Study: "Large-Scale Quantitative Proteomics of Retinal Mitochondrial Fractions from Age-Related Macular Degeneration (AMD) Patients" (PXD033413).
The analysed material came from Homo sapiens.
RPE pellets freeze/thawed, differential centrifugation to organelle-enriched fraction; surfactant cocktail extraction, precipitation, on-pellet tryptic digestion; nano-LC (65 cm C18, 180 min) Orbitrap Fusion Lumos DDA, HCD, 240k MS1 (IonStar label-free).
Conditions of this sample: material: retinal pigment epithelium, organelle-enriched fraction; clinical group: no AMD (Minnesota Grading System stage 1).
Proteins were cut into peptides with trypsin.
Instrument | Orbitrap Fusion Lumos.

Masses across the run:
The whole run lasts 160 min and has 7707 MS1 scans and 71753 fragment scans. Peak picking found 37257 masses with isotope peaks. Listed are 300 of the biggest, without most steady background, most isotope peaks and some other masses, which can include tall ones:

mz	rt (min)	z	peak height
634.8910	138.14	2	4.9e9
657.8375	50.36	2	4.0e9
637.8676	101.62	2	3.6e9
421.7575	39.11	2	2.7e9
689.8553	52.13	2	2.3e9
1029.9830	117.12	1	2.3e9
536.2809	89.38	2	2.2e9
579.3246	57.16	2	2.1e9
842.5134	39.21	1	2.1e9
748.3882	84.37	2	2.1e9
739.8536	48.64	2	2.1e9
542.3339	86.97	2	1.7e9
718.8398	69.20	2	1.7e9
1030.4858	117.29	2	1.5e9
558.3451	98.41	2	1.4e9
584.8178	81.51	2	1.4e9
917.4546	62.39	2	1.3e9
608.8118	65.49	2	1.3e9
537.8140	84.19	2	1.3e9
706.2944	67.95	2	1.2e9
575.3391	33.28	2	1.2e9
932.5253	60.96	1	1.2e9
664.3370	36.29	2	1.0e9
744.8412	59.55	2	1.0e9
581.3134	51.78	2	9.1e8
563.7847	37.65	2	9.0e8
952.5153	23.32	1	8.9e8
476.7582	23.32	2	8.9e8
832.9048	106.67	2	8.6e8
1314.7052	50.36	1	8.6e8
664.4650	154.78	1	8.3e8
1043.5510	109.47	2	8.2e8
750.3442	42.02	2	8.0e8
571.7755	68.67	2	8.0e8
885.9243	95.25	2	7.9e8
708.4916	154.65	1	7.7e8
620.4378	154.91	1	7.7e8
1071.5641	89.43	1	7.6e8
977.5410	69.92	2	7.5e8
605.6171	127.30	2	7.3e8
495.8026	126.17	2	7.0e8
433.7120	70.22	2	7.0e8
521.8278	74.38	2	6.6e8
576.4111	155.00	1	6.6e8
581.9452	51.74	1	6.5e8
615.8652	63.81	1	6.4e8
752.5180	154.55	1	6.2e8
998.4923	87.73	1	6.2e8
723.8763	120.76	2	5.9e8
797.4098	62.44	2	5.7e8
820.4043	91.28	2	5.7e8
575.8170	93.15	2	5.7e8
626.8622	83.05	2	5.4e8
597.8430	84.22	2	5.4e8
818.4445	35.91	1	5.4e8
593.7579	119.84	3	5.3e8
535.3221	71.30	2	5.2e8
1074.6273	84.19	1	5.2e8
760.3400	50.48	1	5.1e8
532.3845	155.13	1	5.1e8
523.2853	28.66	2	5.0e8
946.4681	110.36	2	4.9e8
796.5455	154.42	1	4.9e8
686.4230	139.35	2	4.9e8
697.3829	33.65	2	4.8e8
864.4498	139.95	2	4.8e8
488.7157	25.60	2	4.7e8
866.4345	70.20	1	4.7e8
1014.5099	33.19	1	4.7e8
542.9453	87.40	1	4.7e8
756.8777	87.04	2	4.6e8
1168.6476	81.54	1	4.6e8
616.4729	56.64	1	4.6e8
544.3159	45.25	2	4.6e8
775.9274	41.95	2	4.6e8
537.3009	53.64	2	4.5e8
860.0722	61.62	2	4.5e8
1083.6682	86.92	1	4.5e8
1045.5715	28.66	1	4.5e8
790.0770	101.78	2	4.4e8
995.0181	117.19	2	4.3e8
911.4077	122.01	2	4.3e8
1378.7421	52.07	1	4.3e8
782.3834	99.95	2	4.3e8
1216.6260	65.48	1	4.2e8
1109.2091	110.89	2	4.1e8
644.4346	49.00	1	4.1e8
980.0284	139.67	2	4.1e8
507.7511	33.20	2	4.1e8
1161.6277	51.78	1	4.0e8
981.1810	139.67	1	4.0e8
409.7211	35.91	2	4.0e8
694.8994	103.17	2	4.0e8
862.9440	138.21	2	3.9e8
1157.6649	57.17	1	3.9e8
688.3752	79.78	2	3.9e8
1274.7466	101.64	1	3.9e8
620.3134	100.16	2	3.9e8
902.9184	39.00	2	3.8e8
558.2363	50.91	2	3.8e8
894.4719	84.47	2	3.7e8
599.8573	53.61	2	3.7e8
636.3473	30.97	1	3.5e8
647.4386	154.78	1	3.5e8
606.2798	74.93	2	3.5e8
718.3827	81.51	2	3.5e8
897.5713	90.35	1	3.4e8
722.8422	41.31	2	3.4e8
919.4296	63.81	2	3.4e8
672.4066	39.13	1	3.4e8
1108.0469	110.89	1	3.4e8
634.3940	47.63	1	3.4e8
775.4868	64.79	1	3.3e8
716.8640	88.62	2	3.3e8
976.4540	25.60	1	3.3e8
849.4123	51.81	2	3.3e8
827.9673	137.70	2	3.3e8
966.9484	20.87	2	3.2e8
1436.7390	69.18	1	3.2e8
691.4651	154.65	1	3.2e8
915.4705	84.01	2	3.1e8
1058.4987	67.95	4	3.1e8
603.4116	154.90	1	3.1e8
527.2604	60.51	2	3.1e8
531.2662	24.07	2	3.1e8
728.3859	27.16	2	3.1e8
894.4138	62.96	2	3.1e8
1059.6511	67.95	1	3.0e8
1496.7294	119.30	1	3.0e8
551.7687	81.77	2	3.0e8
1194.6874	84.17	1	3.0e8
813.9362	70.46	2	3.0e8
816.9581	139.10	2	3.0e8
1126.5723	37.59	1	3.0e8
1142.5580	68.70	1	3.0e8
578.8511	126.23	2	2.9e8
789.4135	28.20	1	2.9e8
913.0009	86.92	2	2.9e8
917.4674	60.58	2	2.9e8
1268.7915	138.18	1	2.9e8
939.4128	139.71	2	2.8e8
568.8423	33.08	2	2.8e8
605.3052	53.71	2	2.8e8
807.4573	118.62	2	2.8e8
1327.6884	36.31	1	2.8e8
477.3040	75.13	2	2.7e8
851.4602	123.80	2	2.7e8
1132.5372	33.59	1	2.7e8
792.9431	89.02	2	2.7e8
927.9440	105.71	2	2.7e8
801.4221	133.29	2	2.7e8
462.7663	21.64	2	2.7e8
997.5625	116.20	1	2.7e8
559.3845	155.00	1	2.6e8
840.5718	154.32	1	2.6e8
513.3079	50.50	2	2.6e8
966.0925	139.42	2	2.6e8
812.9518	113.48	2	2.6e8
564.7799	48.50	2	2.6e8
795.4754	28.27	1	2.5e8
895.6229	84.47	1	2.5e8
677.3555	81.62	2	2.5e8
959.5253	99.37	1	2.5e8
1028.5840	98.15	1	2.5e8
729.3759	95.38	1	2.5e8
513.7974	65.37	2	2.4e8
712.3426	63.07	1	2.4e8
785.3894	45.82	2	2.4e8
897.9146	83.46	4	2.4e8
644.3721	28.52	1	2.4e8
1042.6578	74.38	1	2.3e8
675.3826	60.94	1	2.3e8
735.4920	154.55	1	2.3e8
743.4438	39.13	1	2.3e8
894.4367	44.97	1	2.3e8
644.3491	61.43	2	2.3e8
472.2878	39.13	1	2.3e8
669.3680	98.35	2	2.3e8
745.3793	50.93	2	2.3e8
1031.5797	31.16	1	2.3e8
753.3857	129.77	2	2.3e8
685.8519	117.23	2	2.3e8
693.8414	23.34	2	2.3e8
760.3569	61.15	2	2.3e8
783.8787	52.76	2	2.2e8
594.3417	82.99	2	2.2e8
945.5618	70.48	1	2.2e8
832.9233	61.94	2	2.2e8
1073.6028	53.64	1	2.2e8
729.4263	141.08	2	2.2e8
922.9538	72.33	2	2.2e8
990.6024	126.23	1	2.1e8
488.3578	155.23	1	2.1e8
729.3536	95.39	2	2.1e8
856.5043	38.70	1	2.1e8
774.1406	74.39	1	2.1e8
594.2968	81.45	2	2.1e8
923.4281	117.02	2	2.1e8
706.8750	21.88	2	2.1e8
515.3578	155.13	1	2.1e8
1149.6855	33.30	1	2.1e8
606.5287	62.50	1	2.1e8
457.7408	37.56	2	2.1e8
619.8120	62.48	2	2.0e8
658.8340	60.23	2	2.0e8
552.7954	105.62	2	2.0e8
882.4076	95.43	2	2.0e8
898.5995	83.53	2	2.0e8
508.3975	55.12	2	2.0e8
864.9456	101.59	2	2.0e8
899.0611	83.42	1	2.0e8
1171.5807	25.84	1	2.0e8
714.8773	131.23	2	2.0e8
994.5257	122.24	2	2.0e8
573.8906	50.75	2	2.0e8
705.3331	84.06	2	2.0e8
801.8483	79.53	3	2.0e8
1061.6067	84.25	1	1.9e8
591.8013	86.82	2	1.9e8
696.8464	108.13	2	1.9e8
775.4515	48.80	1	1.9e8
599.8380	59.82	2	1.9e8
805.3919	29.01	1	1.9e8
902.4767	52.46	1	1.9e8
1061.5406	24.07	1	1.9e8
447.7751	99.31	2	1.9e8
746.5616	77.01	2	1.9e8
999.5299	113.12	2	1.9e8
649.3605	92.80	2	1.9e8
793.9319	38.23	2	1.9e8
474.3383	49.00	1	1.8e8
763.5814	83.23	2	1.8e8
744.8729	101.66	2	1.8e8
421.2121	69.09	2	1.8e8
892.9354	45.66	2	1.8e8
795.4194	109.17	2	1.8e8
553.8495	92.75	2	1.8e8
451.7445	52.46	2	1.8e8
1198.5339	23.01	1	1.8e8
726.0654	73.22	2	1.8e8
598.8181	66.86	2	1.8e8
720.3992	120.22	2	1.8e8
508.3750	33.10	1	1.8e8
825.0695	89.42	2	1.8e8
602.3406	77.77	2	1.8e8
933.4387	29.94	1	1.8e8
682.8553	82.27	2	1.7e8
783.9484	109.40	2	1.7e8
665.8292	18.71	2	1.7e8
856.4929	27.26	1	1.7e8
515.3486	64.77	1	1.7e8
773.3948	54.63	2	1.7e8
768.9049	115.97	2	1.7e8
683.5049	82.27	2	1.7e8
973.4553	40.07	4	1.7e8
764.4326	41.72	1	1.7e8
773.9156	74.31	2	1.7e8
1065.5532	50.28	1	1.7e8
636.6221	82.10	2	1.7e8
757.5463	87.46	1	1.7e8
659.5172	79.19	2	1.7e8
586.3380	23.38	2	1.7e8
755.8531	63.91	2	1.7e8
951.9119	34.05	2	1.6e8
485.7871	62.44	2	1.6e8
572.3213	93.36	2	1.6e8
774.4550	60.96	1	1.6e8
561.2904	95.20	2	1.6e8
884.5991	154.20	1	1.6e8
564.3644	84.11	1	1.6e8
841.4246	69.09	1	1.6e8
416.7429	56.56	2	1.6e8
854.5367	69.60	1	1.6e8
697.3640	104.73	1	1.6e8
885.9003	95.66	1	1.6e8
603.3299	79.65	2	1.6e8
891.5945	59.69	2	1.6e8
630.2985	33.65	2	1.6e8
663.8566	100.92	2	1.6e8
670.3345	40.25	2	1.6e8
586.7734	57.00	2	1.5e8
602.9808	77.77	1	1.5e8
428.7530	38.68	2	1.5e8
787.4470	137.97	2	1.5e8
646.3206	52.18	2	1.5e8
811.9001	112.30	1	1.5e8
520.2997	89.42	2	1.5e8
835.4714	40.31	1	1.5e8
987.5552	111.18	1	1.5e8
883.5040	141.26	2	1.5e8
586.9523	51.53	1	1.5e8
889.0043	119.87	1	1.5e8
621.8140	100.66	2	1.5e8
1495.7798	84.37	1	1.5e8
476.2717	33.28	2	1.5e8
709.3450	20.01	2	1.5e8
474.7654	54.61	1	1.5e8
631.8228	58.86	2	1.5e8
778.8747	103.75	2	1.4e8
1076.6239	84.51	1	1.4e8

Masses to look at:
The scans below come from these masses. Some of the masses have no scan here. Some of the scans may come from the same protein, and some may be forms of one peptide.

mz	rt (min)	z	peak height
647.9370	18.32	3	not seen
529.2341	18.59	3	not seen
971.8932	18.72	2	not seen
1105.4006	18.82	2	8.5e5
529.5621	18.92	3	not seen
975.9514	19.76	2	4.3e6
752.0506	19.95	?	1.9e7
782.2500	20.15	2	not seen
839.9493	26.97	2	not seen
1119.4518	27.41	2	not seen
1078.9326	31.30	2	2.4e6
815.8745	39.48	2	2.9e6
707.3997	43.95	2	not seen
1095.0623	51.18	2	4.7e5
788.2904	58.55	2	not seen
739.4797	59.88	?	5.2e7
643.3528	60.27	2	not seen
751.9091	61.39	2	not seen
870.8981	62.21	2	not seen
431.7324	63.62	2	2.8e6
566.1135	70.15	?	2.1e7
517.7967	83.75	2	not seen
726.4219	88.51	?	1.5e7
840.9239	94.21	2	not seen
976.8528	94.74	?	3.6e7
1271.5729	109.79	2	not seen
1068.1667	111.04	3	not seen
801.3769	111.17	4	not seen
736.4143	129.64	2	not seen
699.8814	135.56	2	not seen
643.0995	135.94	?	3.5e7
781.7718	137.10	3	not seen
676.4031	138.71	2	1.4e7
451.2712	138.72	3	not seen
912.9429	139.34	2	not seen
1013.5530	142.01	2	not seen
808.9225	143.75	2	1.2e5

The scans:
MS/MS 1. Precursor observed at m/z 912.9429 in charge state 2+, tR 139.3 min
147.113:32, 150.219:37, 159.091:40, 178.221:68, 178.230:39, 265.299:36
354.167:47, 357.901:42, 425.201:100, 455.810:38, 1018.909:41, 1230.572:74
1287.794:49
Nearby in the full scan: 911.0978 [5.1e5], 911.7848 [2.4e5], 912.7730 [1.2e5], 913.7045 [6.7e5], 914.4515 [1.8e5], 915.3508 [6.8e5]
Annotation:
147.11 → y1
354.17 → b3
425.20 → b4
1230.57 → y10
Best candidate: (-17.03)-QELAAVC(+57.02)YETNVLGFK
ID confidence: 0.90

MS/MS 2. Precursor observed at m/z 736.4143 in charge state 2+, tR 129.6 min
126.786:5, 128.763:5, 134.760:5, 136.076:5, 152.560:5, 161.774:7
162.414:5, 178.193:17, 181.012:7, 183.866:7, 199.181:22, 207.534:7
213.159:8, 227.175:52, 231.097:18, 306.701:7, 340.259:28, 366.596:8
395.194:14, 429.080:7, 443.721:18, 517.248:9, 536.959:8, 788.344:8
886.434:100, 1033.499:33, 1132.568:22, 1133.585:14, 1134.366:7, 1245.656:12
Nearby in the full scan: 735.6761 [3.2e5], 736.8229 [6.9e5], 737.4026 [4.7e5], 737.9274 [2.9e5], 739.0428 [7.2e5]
Annotation:
199.18 → a2
213.16 → int(IV)
227.18 → b2
340.26 → b3
395.19 → y6++
443.72 → y7++
517.25 → y8++
886.43 → y7
1033.50 → y8
1132.57 → y9
1245.66 → y10
Best candidate: LLIVFPHFC(+57.02)LGR
ID confidence: 0.90

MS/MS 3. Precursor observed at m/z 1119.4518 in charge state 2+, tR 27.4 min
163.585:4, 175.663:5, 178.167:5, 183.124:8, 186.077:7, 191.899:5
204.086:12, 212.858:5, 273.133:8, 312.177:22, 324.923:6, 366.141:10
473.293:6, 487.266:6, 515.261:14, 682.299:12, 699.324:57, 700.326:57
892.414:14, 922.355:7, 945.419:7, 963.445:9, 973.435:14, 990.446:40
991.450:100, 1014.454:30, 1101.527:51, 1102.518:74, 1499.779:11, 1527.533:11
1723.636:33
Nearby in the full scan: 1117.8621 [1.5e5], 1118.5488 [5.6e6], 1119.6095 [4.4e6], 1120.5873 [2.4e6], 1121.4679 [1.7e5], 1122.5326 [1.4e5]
Annotation:
312.18 → y2
487.27 → a4
515.26 → b4
922.36 → y16-NH3++
1102.52 → b10
1527.53 → y13
1723.64 → y15
Best candidate: TLYHPVSGSC(+57.02)MDC(+57.02)SESDHR
ID confidence: 0.60
Alternative assignments: other 0.40

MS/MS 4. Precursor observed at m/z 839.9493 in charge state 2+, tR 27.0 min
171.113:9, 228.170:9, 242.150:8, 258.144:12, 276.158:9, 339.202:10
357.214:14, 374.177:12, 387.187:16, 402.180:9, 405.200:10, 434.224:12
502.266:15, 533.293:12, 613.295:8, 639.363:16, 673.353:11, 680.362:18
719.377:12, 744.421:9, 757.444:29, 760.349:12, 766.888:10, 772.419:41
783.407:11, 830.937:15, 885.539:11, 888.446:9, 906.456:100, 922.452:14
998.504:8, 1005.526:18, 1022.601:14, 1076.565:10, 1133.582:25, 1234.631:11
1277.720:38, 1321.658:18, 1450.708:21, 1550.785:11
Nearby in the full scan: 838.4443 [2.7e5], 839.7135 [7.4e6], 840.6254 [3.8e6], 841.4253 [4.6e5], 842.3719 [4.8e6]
Annotation:
171.11 → b2
242.15 → b3
258.14 → y2-H2O
276.16 → y2
402.18 → b4
434.22 → y4
639.36 → y12++
719.38 → y13++
757.44 → y7
783.41 → y15++
830.94 → precursor-H2O++
885.54 → y8
922.45 → b9
1022.60 → y9
1277.72 → y12
Best candidate: IGAC(+57.02)PSAHKPLLGTEK
ID confidence: 0.99

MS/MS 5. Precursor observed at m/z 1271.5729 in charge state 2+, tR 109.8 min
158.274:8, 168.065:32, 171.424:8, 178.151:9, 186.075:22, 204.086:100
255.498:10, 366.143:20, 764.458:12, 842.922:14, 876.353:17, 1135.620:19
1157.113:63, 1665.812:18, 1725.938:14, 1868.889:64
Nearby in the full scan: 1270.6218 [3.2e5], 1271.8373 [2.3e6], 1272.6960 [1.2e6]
Annotation: no ion series assigned
Best candidate: unidentified

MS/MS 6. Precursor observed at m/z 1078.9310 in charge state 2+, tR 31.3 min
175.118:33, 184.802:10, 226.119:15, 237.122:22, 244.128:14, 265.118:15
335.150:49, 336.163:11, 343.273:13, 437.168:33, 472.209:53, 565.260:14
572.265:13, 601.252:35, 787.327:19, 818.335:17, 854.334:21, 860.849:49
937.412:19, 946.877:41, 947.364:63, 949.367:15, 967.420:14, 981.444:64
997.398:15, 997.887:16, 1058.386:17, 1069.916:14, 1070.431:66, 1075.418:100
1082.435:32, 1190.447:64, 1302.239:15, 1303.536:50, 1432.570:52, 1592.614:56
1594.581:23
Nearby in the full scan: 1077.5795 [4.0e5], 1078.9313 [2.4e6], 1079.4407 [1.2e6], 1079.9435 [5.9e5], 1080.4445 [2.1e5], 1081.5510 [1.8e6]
Annotation:
175.12 → y1
237.12 → a2
244.13 → int(DK)
265.12 → b2
335.15 → y2
437.17 → b4
472.21 → y3
565.26 → b5
601.25 → y4
787.33 → y5
854.33 → b7
860.85 → y12++
946.88 → y14++
947.36 → y6
967.42 → b8
997.40 → y15++
1058.39 → y7-NH3
1069.92 → precursor-H2O++
1075.42 → y7
1082.44 → b9
1190.45 → y8
1303.54 → y9
1432.57 → y10
1592.61 → y11
Best candidate: YTGDKC(+57.02)ELDQC(+57.02)WEHC(+57.02)R
ID confidence: 0.99

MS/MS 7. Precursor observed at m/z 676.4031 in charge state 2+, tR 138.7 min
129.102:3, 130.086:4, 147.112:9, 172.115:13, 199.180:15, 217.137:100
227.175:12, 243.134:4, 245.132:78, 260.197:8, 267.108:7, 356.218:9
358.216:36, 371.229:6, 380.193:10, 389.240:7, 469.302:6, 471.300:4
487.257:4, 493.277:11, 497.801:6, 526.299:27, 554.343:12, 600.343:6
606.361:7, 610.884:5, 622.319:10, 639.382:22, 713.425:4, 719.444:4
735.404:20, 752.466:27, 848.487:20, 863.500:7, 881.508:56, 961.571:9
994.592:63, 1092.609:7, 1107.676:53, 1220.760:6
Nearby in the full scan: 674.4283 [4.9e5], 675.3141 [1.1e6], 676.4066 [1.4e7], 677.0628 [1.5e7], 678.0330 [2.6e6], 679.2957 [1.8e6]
Annotation:
129.10 → y1-H2O
130.09 → y1-NH3
147.11 → y1
199.18 → int(LL-CO)
217.14 → a2
227.18 → int(LL)
243.13 → int(LE)
245.13 → b2
260.20 → y2
267.11 → int(HE)
356.22 → int(LLE)
358.22 → b3
371.23 → y3-H2O
380.19 → int(LHE)
389.24 → y3
469.30 → int(LLLE)
471.30 → b4
493.28 → int(EILH)
497.80 → y8++
526.30 → y4
554.34 → y9++
600.34 → b5
610.88 → y10++
639.38 → y5
713.43 → b6
752.47 → y6
863.50 → y7-H2O
881.51 → y7
994.59 → y8
1092.61 → b9
1107.68 → y9
1220.76 → y10
Best candidate: MLLLEILHEIK
ID confidence: 0.99

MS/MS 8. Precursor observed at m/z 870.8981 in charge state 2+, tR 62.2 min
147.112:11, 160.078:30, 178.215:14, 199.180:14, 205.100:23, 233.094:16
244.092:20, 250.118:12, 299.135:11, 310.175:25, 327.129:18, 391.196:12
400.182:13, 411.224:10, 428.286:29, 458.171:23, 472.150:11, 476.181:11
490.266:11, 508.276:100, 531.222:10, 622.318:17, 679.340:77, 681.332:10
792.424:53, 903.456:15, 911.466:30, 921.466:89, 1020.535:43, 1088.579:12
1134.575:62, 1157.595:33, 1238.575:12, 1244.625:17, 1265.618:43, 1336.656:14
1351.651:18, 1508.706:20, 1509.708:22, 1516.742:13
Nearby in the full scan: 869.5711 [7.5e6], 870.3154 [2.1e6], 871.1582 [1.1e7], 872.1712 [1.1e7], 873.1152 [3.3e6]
Annotation:
147.11 → y1
205.10 → a2
233.09 → b2
244.09 → int(N(+0.98)GA)
310.18 → y2
411.22 → y3
458.17 → b5-H2O
476.18 → b5
490.27 → y4-H2O
508.28 → y4
622.32 → y5
679.34 → y6
792.42 → y7
903.46 → y8-H2O
921.47 → y8
1020.54 → y9
1134.58 → y10
1265.62 → y11
1336.66 → y12
1508.71 → y14
1509.71 → y14 iso1
Best candidate: MTN(+0.98)GAMNVEIGNPTYK
ID confidence: 0.98

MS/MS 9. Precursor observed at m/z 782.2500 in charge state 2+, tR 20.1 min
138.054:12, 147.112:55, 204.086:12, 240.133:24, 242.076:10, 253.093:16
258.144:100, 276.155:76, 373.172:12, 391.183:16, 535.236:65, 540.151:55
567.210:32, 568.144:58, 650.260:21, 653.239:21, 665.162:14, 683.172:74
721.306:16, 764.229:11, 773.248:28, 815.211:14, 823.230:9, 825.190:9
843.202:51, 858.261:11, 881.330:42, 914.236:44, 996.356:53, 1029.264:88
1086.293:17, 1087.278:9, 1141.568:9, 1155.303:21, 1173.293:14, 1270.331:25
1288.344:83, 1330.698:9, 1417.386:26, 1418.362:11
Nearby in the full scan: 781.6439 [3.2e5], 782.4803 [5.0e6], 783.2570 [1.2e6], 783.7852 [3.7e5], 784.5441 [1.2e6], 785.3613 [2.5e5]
Annotation:
147.11 → y1
253.09 → int(DH)
258.14 → y2-H2O
276.16 → y2
373.17 → y3-H2O
391.18 → y3
535.24 → y5
540.15 → a5
567.21 → y10++
568.14 → b5
650.26 → y6
653.24 → y12++
665.16 → b6-H2O
683.17 → b6
773.25 → precursor-H2O++
815.21 → a7
825.19 → b7-H2O
843.20 → b7
881.33 → y8
914.24 → b8
996.36 → y9
1029.26 → b9
1086.29 → b10
1155.30 → b11-H2O
1270.33 → b12-H2O
1288.34 → b12
1417.39 → b13
Best candidate: C(+39.99)DGDHDC(+57.02)ADGSDEK
ID confidence: 0.75
Alternative assignments: other 0.25

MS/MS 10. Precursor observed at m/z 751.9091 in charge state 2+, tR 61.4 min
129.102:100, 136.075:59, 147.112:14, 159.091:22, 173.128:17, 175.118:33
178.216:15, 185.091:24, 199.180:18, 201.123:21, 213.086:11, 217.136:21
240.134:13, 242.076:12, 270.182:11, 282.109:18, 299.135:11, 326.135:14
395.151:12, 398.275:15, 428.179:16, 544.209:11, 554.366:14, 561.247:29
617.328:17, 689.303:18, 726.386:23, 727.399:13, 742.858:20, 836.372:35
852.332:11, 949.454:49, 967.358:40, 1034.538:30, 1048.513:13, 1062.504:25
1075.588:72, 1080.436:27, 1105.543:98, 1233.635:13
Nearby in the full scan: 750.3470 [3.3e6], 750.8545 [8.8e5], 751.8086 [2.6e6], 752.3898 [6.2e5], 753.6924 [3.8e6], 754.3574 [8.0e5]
Annotation:
175.12 → y1
270.18 → b3
398.28 → b4
554.37 → b6
561.25 → y4
617.33 → y10++
689.30 → y5
836.37 → y6
949.45 → y7
1048.51 → y8
1105.54 → y9
1233.64 → y10
Best candidate: LGVKGVLFQPC(+57.02)ER
ID confidence: 0.99

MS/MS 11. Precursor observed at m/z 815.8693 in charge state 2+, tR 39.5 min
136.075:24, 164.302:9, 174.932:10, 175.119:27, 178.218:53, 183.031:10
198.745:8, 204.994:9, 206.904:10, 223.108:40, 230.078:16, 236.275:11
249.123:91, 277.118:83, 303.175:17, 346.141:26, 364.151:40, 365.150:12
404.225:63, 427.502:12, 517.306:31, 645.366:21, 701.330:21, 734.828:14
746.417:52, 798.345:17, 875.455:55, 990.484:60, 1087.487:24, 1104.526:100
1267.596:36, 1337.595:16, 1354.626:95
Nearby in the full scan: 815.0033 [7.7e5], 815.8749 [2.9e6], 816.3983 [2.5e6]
Annotation:
136.08 → immonium Y
175.12 → y1
230.08 → int(ND)
249.12 → a2
277.12 → b2
303.18 → y2
346.14 → b3-H2O
364.15 → b3
404.23 → y3
517.31 → y4
645.37 → y5
746.42 → y6
875.46 → y7
990.48 → y8
1087.49 → y9-NH3
1104.53 → y9
1267.60 → y10
1337.60 → y11-NH3
1354.63 → y11
Best candidate: FESYNDETQLTQR
ID confidence: 0.99

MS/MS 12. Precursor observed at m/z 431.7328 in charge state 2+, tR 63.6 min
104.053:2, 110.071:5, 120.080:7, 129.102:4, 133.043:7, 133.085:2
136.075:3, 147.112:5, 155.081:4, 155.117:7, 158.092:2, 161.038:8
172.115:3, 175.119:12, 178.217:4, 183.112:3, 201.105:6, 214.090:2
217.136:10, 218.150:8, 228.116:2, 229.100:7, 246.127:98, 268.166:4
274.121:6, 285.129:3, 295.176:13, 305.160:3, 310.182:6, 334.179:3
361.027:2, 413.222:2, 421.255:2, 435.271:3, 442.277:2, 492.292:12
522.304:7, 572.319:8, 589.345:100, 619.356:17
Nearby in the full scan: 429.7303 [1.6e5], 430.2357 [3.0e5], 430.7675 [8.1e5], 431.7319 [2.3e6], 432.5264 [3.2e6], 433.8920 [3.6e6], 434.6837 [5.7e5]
Annotation:
120.08 → immonium F
133.04 → a1
155.08 → int(PG)
158.09 → y1-NH3
175.12 → y1
246.13 → a2
268.17 → int(IPG)
274.12 → b2
295.18 → y5++
305.16 → y2-NH3
435.27 → y3
492.29 → y4
572.32 → y5-NH3
589.35 → y5
Best candidate: C(+57.02)IPGIFR
ID confidence: 0.98

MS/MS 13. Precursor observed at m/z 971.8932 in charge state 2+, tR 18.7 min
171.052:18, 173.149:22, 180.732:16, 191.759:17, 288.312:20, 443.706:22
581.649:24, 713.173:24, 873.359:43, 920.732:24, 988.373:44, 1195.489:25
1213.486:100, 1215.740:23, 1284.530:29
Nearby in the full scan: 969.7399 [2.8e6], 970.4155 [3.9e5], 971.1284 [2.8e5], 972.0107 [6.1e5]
Annotation:
873.36 → y7
988.37 → y8
1195.49 → y10-H2O
1213.49 → y10
1284.53 → y11
Best candidate: SEAGAEGGAPQN(+0.98)GC(+57.02)QDEHK
ID confidence: 0.60
Alternative assignments: other 0.40

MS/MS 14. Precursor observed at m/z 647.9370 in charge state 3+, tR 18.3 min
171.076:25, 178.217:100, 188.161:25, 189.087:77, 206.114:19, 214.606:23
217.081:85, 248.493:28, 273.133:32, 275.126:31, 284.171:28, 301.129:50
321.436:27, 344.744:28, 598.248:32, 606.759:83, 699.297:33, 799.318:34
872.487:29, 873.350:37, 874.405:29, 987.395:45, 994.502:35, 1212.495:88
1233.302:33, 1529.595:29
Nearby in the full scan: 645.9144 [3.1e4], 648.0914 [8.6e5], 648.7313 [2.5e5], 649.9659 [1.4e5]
Annotation:
189.09 → a2
217.08 → b2
284.17 → y2
598.25 → y10-NH3++
606.76 → y10++
699.30 → y13++
873.35 → y7
987.40 → y8
1212.50 → y10
1529.60 → b16
Best candidate: SEAGAEGGAPQNGC(+57.02)QDEHK
ID confidence: 0.90

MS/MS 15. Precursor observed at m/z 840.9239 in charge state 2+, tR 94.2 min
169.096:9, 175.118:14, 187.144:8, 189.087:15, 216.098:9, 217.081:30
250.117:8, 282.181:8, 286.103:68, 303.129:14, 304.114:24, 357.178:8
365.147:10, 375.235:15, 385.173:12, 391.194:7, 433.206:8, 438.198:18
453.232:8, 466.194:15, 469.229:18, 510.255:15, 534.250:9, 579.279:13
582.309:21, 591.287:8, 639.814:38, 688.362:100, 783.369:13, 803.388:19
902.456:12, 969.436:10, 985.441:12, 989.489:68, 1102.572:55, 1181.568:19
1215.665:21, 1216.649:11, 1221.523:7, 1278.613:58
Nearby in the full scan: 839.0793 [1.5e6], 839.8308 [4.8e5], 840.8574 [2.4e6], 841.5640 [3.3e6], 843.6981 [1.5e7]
Annotation:
175.12 → y1
189.09 → b2
217.08 → int(TD)
286.10 → b3-NH3
303.13 → b3
365.15 → int(SNY)
375.24 → y3
391.19 → int(NYL)
438.20 → a4
466.19 → b4
579.28 → b5
688.36 → y6
803.39 → y7
902.46 → y8
989.49 → y9
1102.57 → y10
1215.67 → y11
Best candidate: TSNYLISVDPTDLSR
ID confidence: 0.99

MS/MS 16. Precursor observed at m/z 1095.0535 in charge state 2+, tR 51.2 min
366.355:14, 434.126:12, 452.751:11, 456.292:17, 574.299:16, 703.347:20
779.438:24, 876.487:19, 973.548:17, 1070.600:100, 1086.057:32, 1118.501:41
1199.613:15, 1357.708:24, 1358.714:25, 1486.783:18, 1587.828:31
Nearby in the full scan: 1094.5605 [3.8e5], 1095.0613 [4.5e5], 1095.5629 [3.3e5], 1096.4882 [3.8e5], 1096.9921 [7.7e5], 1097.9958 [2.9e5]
Annotation: no ion series assigned
Best candidate: unidentified
Seems to contain ions of: YSTLHTQSAEPPPPPEPARI, 2+, precursor 1094.55. Ions: y4 456.29, y7 779.44, y9 973.55, y10 1070.60, y13 1357.71

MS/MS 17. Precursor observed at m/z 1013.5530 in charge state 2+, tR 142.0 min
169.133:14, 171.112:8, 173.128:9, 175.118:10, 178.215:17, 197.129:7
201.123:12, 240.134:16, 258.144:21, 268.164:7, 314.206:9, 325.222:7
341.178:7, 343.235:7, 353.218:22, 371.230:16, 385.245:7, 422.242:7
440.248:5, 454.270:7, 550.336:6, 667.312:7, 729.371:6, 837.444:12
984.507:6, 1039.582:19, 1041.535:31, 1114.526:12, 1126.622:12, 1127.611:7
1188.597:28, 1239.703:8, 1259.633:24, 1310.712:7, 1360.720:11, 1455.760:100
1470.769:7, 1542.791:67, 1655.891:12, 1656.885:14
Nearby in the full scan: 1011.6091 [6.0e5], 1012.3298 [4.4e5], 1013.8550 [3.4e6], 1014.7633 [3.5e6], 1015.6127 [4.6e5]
Annotation:
169.13 → int(PV-CO)
171.11 → b2
173.13 → int(SL-CO)
175.12 → y1
197.13 → int(PV)
201.12 → int(SL)
240.13 → b3-H2O
258.14 → b3
268.16 → int(PVA)
314.21 → int(SLL)
343.24 → a4
353.22 → b4-H2O
371.23 → b4
550.34 → y4
837.44 → y7
984.51 → y8
1041.54 → y9
1188.60 → y10
1259.63 → y11
1455.76 → y13
1542.79 → y14
1655.89 → y15
1656.89 → y15 iso1
Best candidate: AVSLLSPVAFGFGTEYLVR
ID confidence: 0.99

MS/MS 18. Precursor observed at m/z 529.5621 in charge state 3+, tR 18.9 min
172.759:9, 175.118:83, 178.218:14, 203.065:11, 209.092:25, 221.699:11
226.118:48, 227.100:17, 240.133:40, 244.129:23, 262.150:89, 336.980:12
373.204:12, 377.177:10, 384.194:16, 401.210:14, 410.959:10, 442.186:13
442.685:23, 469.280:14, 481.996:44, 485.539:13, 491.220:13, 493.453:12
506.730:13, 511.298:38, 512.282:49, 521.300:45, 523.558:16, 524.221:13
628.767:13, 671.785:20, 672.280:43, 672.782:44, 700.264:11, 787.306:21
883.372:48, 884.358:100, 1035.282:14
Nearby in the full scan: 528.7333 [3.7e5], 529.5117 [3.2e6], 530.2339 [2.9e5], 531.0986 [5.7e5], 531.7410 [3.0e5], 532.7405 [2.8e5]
Annotation:
175.12 → y1
203.07 → int(SD)
226.12 → b2-H2O
227.10 → b2-NH3
244.13 → b2
262.15 → y2
377.18 → y3
442.69 → y7++
491.22 → y12+++
506.73 → y8++
523.56 → precursor-H2O+++
628.77 → y10++
672.28 → y11++
672.78 → y11++ iso1
700.26 → y5
787.31 → y6
884.36 → y7
Best candidate: DKSDEKPSYC(+57.02)N(+0.98)SR
ID confidence: 0.99

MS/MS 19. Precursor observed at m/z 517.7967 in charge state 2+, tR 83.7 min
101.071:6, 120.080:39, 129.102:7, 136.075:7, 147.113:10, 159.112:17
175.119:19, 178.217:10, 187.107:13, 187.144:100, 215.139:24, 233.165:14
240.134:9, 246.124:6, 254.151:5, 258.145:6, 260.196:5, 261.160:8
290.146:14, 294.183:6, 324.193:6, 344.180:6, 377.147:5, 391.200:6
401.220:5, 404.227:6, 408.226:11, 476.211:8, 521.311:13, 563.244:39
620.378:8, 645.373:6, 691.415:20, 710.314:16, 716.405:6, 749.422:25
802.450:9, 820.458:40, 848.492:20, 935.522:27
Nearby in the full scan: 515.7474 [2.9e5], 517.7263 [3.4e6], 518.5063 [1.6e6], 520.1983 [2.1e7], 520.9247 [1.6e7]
Annotation:
120.08 → immonium F
129.10 → y1-H2O
147.11 → y1
187.14 → a2
215.14 → b2
261.16 → y4++
294.18 → y2
344.18 → b3
391.20 → y3-NH3
408.23 → y3
521.31 → y4
620.38 → y5
691.42 → y6
802.45 → y7-H2O
820.46 → y7
Best candidate: TLEAVLNFK
ID confidence: 0.99

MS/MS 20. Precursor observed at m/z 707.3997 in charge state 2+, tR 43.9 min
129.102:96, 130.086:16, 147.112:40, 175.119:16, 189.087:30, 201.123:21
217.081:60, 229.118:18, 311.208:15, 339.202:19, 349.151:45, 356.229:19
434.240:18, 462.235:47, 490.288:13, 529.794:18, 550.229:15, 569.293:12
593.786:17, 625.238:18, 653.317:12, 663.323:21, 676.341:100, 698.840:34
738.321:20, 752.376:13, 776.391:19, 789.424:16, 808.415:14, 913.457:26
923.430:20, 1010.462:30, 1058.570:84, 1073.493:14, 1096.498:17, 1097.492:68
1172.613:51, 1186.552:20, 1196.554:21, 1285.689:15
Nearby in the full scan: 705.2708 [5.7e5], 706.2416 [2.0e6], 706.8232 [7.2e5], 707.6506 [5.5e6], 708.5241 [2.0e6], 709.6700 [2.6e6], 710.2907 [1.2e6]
Annotation:
129.10 → y1-H2O
130.09 → y1-NH3
147.11 → y1
339.20 → b3-NH3
356.23 → b3
490.29 → y4
529.79 → y9++
569.29 → int(PQTLE)
1058.57 → y9
1172.61 → y10
1285.69 → y11
Best candidate: KINPQTLETLEK
ID confidence: 0.90
Likely interfering peptide: EVLC(+57.02)HLIEC(+57.02)NK, 2+, precursor 707.84. Ions: b2 229.12, y4 550.23, b6 752.38, y6 776.39, y7 913.46

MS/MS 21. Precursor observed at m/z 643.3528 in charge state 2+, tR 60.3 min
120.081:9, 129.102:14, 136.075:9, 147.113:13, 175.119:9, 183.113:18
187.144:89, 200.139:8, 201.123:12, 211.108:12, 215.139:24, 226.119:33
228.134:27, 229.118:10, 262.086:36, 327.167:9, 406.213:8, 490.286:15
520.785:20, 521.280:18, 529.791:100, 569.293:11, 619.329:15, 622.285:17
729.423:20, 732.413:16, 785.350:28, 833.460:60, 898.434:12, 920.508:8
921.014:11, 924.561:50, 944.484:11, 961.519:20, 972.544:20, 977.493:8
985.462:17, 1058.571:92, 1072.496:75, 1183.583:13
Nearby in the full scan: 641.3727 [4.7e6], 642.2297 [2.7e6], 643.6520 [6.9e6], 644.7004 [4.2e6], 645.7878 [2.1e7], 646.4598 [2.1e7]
Against scan 20, the neutral mass is about 128.09 Da lighter. The peaks in common include that scan's y1, y4, y9 and y9++. Shifted by that mass: that scan's b3 to 228.13 (b2 here).
Annotation:
129.10 → y1-H2O
147.11 → y1
200.14 → a2
211.11 → b2-NH3
226.12 → int(PQ)
228.13 → b2
327.17 → int(PQT)
490.29 → y4
520.79 → y9-H2O++
521.28 → y9-NH3++
529.79 → y9++
569.29 → int(PQTLE)
619.33 → y5
732.41 → y6
833.46 → y7
944.48 → y8-NH3
961.52 → y8
1058.57 → y9
Best candidate: INPQTLETLEK
ID confidence: 0.99
Likely interfering peptide: TLSSLYSEMQK, 2+, precursor 643.82. Ions: b2 215.14, y3 406.21, y5 622.29, y6 785.35, y7 898.43, y8 985.46, y9 1072.50

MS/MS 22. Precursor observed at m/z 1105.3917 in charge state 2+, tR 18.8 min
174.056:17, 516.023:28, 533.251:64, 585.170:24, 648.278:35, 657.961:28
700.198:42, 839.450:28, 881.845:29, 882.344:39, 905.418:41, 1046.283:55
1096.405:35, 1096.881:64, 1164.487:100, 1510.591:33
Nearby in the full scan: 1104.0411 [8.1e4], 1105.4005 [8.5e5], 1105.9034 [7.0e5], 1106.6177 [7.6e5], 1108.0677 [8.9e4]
Annotation:
533.25 → y4
585.17 → b5
648.28 → y5
700.20 → b6
881.85 → y15++
882.34 → y15++ iso1
905.42 → y7
1046.28 → b9
1096.41 → precursor-H2O++
1096.88 → precursor-NH3++
1164.49 → y10
1510.59 → y13
Best candidate: C(+57.02)DGDHDC(+57.02)ADGSDEKDC(+57.02)TPR
ID confidence: 0.90

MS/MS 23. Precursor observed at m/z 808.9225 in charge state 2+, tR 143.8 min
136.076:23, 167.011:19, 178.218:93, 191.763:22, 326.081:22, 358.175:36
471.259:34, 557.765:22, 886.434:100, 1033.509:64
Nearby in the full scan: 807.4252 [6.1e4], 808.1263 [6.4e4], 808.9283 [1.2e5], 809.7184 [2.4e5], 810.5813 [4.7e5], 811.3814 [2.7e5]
Annotation:
358.18 → b3
471.26 → b4
886.43 → y7
1033.51 → y8
Best candidate: (-17.03)-QVFLIFPHFC(+57.02)LGR
ID confidence: 0.90

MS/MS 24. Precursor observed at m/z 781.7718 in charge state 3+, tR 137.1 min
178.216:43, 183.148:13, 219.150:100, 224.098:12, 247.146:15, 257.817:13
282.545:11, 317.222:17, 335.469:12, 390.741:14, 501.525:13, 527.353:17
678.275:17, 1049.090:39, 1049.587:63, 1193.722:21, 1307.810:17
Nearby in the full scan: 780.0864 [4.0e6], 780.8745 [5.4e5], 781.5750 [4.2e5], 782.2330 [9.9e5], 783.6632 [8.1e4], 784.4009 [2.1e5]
Annotation:
219.15 → a2
247.15 → b2
317.22 → y3
527.35 → y5
1049.09 → y19++
1049.59 → b19++
1193.72 → y11
Best candidate: FVDDTFQAILSVNRPIPIAVK
ID confidence: 0.90

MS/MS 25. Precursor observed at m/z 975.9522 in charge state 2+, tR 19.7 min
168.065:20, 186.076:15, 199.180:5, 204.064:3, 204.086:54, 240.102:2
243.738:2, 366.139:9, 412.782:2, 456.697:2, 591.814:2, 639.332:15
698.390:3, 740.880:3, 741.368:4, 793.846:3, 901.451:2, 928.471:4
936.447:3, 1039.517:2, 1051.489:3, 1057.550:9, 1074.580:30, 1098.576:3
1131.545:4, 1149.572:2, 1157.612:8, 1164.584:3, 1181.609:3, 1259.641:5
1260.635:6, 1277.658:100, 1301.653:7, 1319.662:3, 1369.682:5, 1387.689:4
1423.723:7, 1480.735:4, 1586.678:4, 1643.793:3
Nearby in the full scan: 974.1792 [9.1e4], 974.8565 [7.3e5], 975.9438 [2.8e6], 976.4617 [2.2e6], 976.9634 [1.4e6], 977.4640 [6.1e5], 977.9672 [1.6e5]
Annotation:
168.07 → ox HexNAc-2H2O
186.08 → ox HexNAc-H2O
199.18 → a2
204.09 → ox HexNAc
366.14 → ox HexHexNAc
639.33 → Y1++
698.39 → b6
740.88 → Y2++
928.47 → b8
1074.58 → Y0
1277.66 → Y1
1423.72 → Y1+Fuc
1480.74 → Y2
Best candidate: LIDNN(+876.32)KTEK
ID confidence: 0.90

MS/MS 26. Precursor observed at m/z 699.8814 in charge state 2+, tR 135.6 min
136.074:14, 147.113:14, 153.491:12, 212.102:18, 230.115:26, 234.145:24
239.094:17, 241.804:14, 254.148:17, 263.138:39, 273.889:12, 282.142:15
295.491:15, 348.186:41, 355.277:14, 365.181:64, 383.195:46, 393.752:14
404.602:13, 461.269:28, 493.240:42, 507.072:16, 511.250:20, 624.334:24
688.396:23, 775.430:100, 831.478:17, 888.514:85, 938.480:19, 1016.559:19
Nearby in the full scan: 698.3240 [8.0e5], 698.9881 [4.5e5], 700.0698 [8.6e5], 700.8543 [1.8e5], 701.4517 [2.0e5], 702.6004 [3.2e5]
Annotation:
147.11 → y1
212.10 → int(TQ-H2O)
230.12 → int(TQ)
234.15 → y2
254.15 → a3
282.14 → b3
348.19 → y3
365.18 → b4-H2O
383.20 → b4
461.27 → y4
493.24 → b5-H2O
511.25 → b5
624.33 → b6
688.40 → y6
775.43 → y7
888.51 → y8
938.48 → b9
1016.56 → y9
Best candidate: (-17.03)-QGLTQLSNLLNSK
ID confidence: 0.99

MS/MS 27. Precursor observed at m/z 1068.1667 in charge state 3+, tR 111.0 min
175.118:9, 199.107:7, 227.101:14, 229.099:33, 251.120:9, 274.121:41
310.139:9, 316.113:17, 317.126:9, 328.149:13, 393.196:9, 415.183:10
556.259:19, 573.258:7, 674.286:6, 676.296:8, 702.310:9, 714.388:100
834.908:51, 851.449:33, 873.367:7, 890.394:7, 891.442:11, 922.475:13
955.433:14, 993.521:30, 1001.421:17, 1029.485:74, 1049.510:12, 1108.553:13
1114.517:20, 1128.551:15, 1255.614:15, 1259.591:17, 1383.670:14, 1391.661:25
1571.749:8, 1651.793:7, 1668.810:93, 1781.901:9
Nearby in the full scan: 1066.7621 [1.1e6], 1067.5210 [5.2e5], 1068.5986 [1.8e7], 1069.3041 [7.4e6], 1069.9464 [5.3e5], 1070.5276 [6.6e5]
Annotation:
175.12 → y1
199.11 → int(PT)
227.10 → int(PE)
274.12 → b3
310.14 → int(PET-H2O)
317.13 → int(GMQ)
328.15 → int(PET)
415.18 → int(LDEG)
556.26 → int(PETLD)
676.30 → int(PSTQFD)
714.39 → y6
834.91 → y15++
851.45 → y7
891.44 → y16++
922.48 → y8
993.52 → y9
1049.51 → y19++
1108.55 → y10
1255.61 → y11
1383.67 → y12
1391.66 → y25++
1571.75 → y14
1651.79 → y15-NH3
1668.81 → y15
1781.90 → y16
Best candidate: AAMFPETLDEGMQIPSTQFDAAHPTNVQR
ID confidence: 0.99

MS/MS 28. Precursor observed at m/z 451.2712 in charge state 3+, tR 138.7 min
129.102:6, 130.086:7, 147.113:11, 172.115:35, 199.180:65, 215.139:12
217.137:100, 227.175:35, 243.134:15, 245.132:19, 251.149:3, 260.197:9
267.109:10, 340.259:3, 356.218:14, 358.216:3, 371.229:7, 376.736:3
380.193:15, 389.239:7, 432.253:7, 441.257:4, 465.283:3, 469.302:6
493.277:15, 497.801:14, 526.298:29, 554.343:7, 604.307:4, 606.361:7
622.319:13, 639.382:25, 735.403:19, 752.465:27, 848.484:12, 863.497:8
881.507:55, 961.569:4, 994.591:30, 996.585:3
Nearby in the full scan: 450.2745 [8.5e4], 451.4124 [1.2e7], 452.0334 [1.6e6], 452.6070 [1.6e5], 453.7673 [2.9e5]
Same neutral mass as scan 7, in a different charge state and at about the same time. Shared peaks include that scan's y3, y4, y5, y6, y7, y8, y8++ and y9++.
Annotation:
129.10 → y1-H2O
130.09 → y1-NH3
147.11 → y1
199.18 → int(LL-CO)
215.14 → int(LE-CO)
217.14 → a2
227.18 → int(LL)
243.13 → int(LE)
245.13 → b2
251.15 → int(LH)
260.20 → y2
267.11 → int(HE)
340.26 → int(LLL)
356.22 → int(LLE)
358.22 → b3
371.23 → y3-H2O
376.74 → y6++
380.19 → int(LHE)
389.24 → y3
432.25 → y7-H2O++
441.26 → y7++
469.30 → int(LLLE)
493.28 → int(EILH)
497.80 → y8++
526.30 → y4
554.34 → y9++
639.38 → y5
752.47 → y6
863.50 → y7-H2O
881.51 → y7
994.59 → y8
Best candidate: MLLLEILHEIK
ID confidence: 0.99

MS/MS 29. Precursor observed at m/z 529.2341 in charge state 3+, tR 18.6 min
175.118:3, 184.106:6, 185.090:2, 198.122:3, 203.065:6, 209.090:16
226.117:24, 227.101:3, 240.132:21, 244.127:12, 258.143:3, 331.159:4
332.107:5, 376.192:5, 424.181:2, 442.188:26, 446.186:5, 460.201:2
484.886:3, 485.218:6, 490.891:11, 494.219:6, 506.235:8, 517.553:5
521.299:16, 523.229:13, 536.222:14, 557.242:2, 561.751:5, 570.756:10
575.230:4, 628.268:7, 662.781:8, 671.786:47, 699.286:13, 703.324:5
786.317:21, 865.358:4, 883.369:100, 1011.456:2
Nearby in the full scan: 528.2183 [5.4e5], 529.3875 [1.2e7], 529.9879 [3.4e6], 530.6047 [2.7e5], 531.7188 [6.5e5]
Against scan 18, this peptide measures about 0.98 Da lighter. The peaks in common include that scan's b2 and y1. Moved by the same mass, divided by the ion's charge: scan 18's y3 to 376.19, y5 to 699.29, y6 to 786.32, y7 to 883.37, y7++ to 442.19.
Annotation:
175.12 → y1
185.09 → int(PS)
203.07 → int(SD)
226.12 → b2-H2O
227.10 → b2-NH3
240.13 → int(EK-H2O)
244.13 → b2
258.14 → int(EK)
331.16 → b3
332.11 → int(SDE)
376.19 → y3
442.19 → y7++
446.19 → b4
460.20 → int(KSDE)
490.89 → y12+++
506.24 → y8++
523.23 → precursor-H2O+++
536.22 → y4
561.75 → y9-H2O++
570.76 → y9++
575.23 → b5
628.27 → y10++
662.78 → b11++
671.79 → y11++
699.29 → y5
703.32 → b6
786.32 → y6
865.36 → y7-H2O
883.37 → y7
1011.46 → y8
Best candidate: DKSDEKPSYC(+57.02)NSR
ID confidence: 0.99

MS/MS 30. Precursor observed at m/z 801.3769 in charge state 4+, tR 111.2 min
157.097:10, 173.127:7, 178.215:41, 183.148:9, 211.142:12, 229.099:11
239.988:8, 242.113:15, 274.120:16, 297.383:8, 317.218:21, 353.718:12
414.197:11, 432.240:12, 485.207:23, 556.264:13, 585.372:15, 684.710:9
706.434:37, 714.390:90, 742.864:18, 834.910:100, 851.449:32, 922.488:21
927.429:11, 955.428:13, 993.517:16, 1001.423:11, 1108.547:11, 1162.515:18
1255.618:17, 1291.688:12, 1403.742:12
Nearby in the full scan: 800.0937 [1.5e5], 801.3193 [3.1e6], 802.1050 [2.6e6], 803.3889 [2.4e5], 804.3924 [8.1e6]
Same neutral mass as scan 27, in a different charge state and at about the same time. The peaks in common include scan 27's b3, y6, y7, y8, y9, y10, y11 and y15++.
Annotation:
183.15 → int(IP-CO)
211.14 → int(IP)
274.12 → b3
414.20 → int(PSTQ)
556.26 → int(PETLD)
714.39 → y6
742.86 → y13++
834.91 → y15++
851.45 → y7
922.49 → y8
993.52 → y9
1108.55 → y10
1162.52 → b11
1255.62 → y11
Best candidate: AAMFPETLDEGMQIPSTQFDAAHPTNVQR
ID confidence: 0.90

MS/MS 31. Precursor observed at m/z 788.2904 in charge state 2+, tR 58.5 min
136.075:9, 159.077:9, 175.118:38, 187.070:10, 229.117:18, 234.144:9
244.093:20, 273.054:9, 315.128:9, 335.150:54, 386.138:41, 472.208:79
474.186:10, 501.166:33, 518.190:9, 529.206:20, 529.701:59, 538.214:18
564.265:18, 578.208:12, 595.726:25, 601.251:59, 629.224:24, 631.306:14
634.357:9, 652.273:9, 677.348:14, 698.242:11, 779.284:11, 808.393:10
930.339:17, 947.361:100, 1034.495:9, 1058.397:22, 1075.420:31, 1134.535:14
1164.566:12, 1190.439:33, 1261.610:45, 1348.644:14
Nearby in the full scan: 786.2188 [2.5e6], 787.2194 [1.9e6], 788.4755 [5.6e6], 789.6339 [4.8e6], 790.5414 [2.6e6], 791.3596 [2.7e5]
Relative to scan 6, the neutral mass is about 581.28 Da lighter. The peaks in common include scan 6's y1, y2, y3, y4, y6, y7 and y8. Moved by the same mass: scan 6's b7 to 273.05 (b2 here), b8 to 386.14 (b3 here), b9 to 501.17 (b4 here).
Annotation:
175.12 → y1
229.12 → int(LD)
244.09 → int(DQ)
273.05 → b2
335.15 → y2
386.14 → b3
472.21 → y3
474.19 → y6++
501.17 → b4
529.21 → y7-H2O++
529.70 → y7-NH3++
538.21 → y7++
595.73 → y8++
601.25 → y4
629.22 → b5
652.27 → y9++
779.28 → precursor-H2O++
930.34 → y6-NH3
947.36 → y6
1058.40 → y7-NH3
1075.42 → y7
1190.44 → y8
Best candidate: C(+39.99)ELDQC(+57.02)WEHC(+57.02)R
ID confidence: 0.75
Alternative assignments: other 0.25

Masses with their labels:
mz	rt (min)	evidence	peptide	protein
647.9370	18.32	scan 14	SEAGAEGGAPQNGC(+57.02)QDEHK	ADCY9
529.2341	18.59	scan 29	DKSDEKPSYC(+57.02)NSR	LRP1
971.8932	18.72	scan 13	SEAGAEGGAPQN(+0.98)GC(+57.02)QDEHK (uncertain)	ADCY9, if the peptide is right
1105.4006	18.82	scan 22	C(+57.02)DGDHDC(+57.02)ADGSDEKDC(+57.02)TPR	LRP1
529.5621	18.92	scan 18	DKSDEKPSYC(+57.02)N(+0.98)SR	LRP1
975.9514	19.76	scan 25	LIDNN(+876.32)KTEK	PSAP
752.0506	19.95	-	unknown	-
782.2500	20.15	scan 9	C(+39.99)DGDHDC(+57.02)ADGSDEK (uncertain)	LRP1, if the peptide is right
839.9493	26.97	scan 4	IGAC(+57.02)PSAHKPLLGTEK	PSAP
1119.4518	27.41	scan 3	TLYHPVSGSC(+57.02)MDC(+57.02)SESDHR (uncertain)	GALNT10, if the peptide is right
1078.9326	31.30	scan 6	YTGDKC(+57.02)ELDQC(+57.02)WEHC(+57.02)R	LRP1
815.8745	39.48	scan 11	FESYNDETQLTQR	ABCA4
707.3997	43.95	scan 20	KINPQTLETLEK	BCO1
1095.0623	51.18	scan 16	unknown	-
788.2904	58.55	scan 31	C(+39.99)ELDQC(+57.02)WEHC(+57.02)R (uncertain)	LRP1, if the peptide is right
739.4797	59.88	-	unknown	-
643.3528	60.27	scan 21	INPQTLETLEK	BCO1
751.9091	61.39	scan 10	LGVKGVLFQPC(+57.02)ER	LRP1
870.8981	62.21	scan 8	MTN(+0.98)GAMNVEIGNPTYK	LRP1
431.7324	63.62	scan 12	C(+57.02)IPGIFR	LRP1
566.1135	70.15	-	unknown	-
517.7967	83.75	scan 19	TLEAVLNFK	TRAPPC9
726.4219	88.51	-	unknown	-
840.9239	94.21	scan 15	TSNYLISVDPTDLSR	TUB
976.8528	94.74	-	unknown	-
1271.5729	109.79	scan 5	unknown	-
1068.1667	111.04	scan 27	AAMFPETLDEGMQIPSTQFDAAHPTNVQR	CTNNB1
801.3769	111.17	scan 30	AAMFPETLDEGMQIPSTQFDAAHPTNVQR	CTNNB1
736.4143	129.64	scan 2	LLIVFPHFC(+57.02)LGR	ABCA4
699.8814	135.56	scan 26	(-17.03)-QGLTQLSNLLNSK	PLXNB3
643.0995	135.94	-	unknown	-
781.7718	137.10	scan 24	FVDDTFQAILSVNRPIPIAVK	PLXNB3
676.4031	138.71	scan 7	MLLLEILHEIK	ERO1A
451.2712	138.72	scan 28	MLLLEILHEIK	ERO1A
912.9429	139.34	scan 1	(-17.03)-QELAAVC(+57.02)YETNVLGFK	TUB
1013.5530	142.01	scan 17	AVSLLSPVAFGFGTEYLVR	ABCA4
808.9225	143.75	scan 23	(-17.03)-QVFLIFPHFC(+57.02)LGR	ABCA7

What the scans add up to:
- Scans 1 and 15: 2 peptides of Tubby protein homolog (TUB, P50607). These scans cover residues 309-323 and 365-380 of its 506 residues.
- Scans 2, 11 and 17: 3 peptides of Retinal-specific phospholipid-transporting ATPase ABCA4 (ABCA4, P78363). These scans cover residues 525-537, 793-811 and 1832-1843 of its 2273 residues.
- Scans 4 and 25: 2 peptides of Prosaposin (PSAP, P07602). These scans cover residues 328-336 and 479-494 of its 524 residues.
- Scans 6, 8, 10, 12, 18, 22 and 29: 6 peptides of Prolow-density lipoprotein receptor-related protein 1 (LRP1, Q07954). These scans cover residues 2552-2564, 2650-2662, 3426-3432, 3594-3612, 4226-4241 and 4459-4474 of its 4544 residues. Scans 9 and 31 may belong here too.
- Scans 20 and 21: 2 peptides of Beta,beta-carotene 15,15'-dioxygenase (BCO1, Q9HAY6). These scans cover residues 146-157 of its 547 residues.
- Scans 24 and 26: 2 peptides of Plexin-B3 (PLXNB3, Q9ULL4). These scans cover residues 1368-1380 and 1706-1726 of its 1909 residues.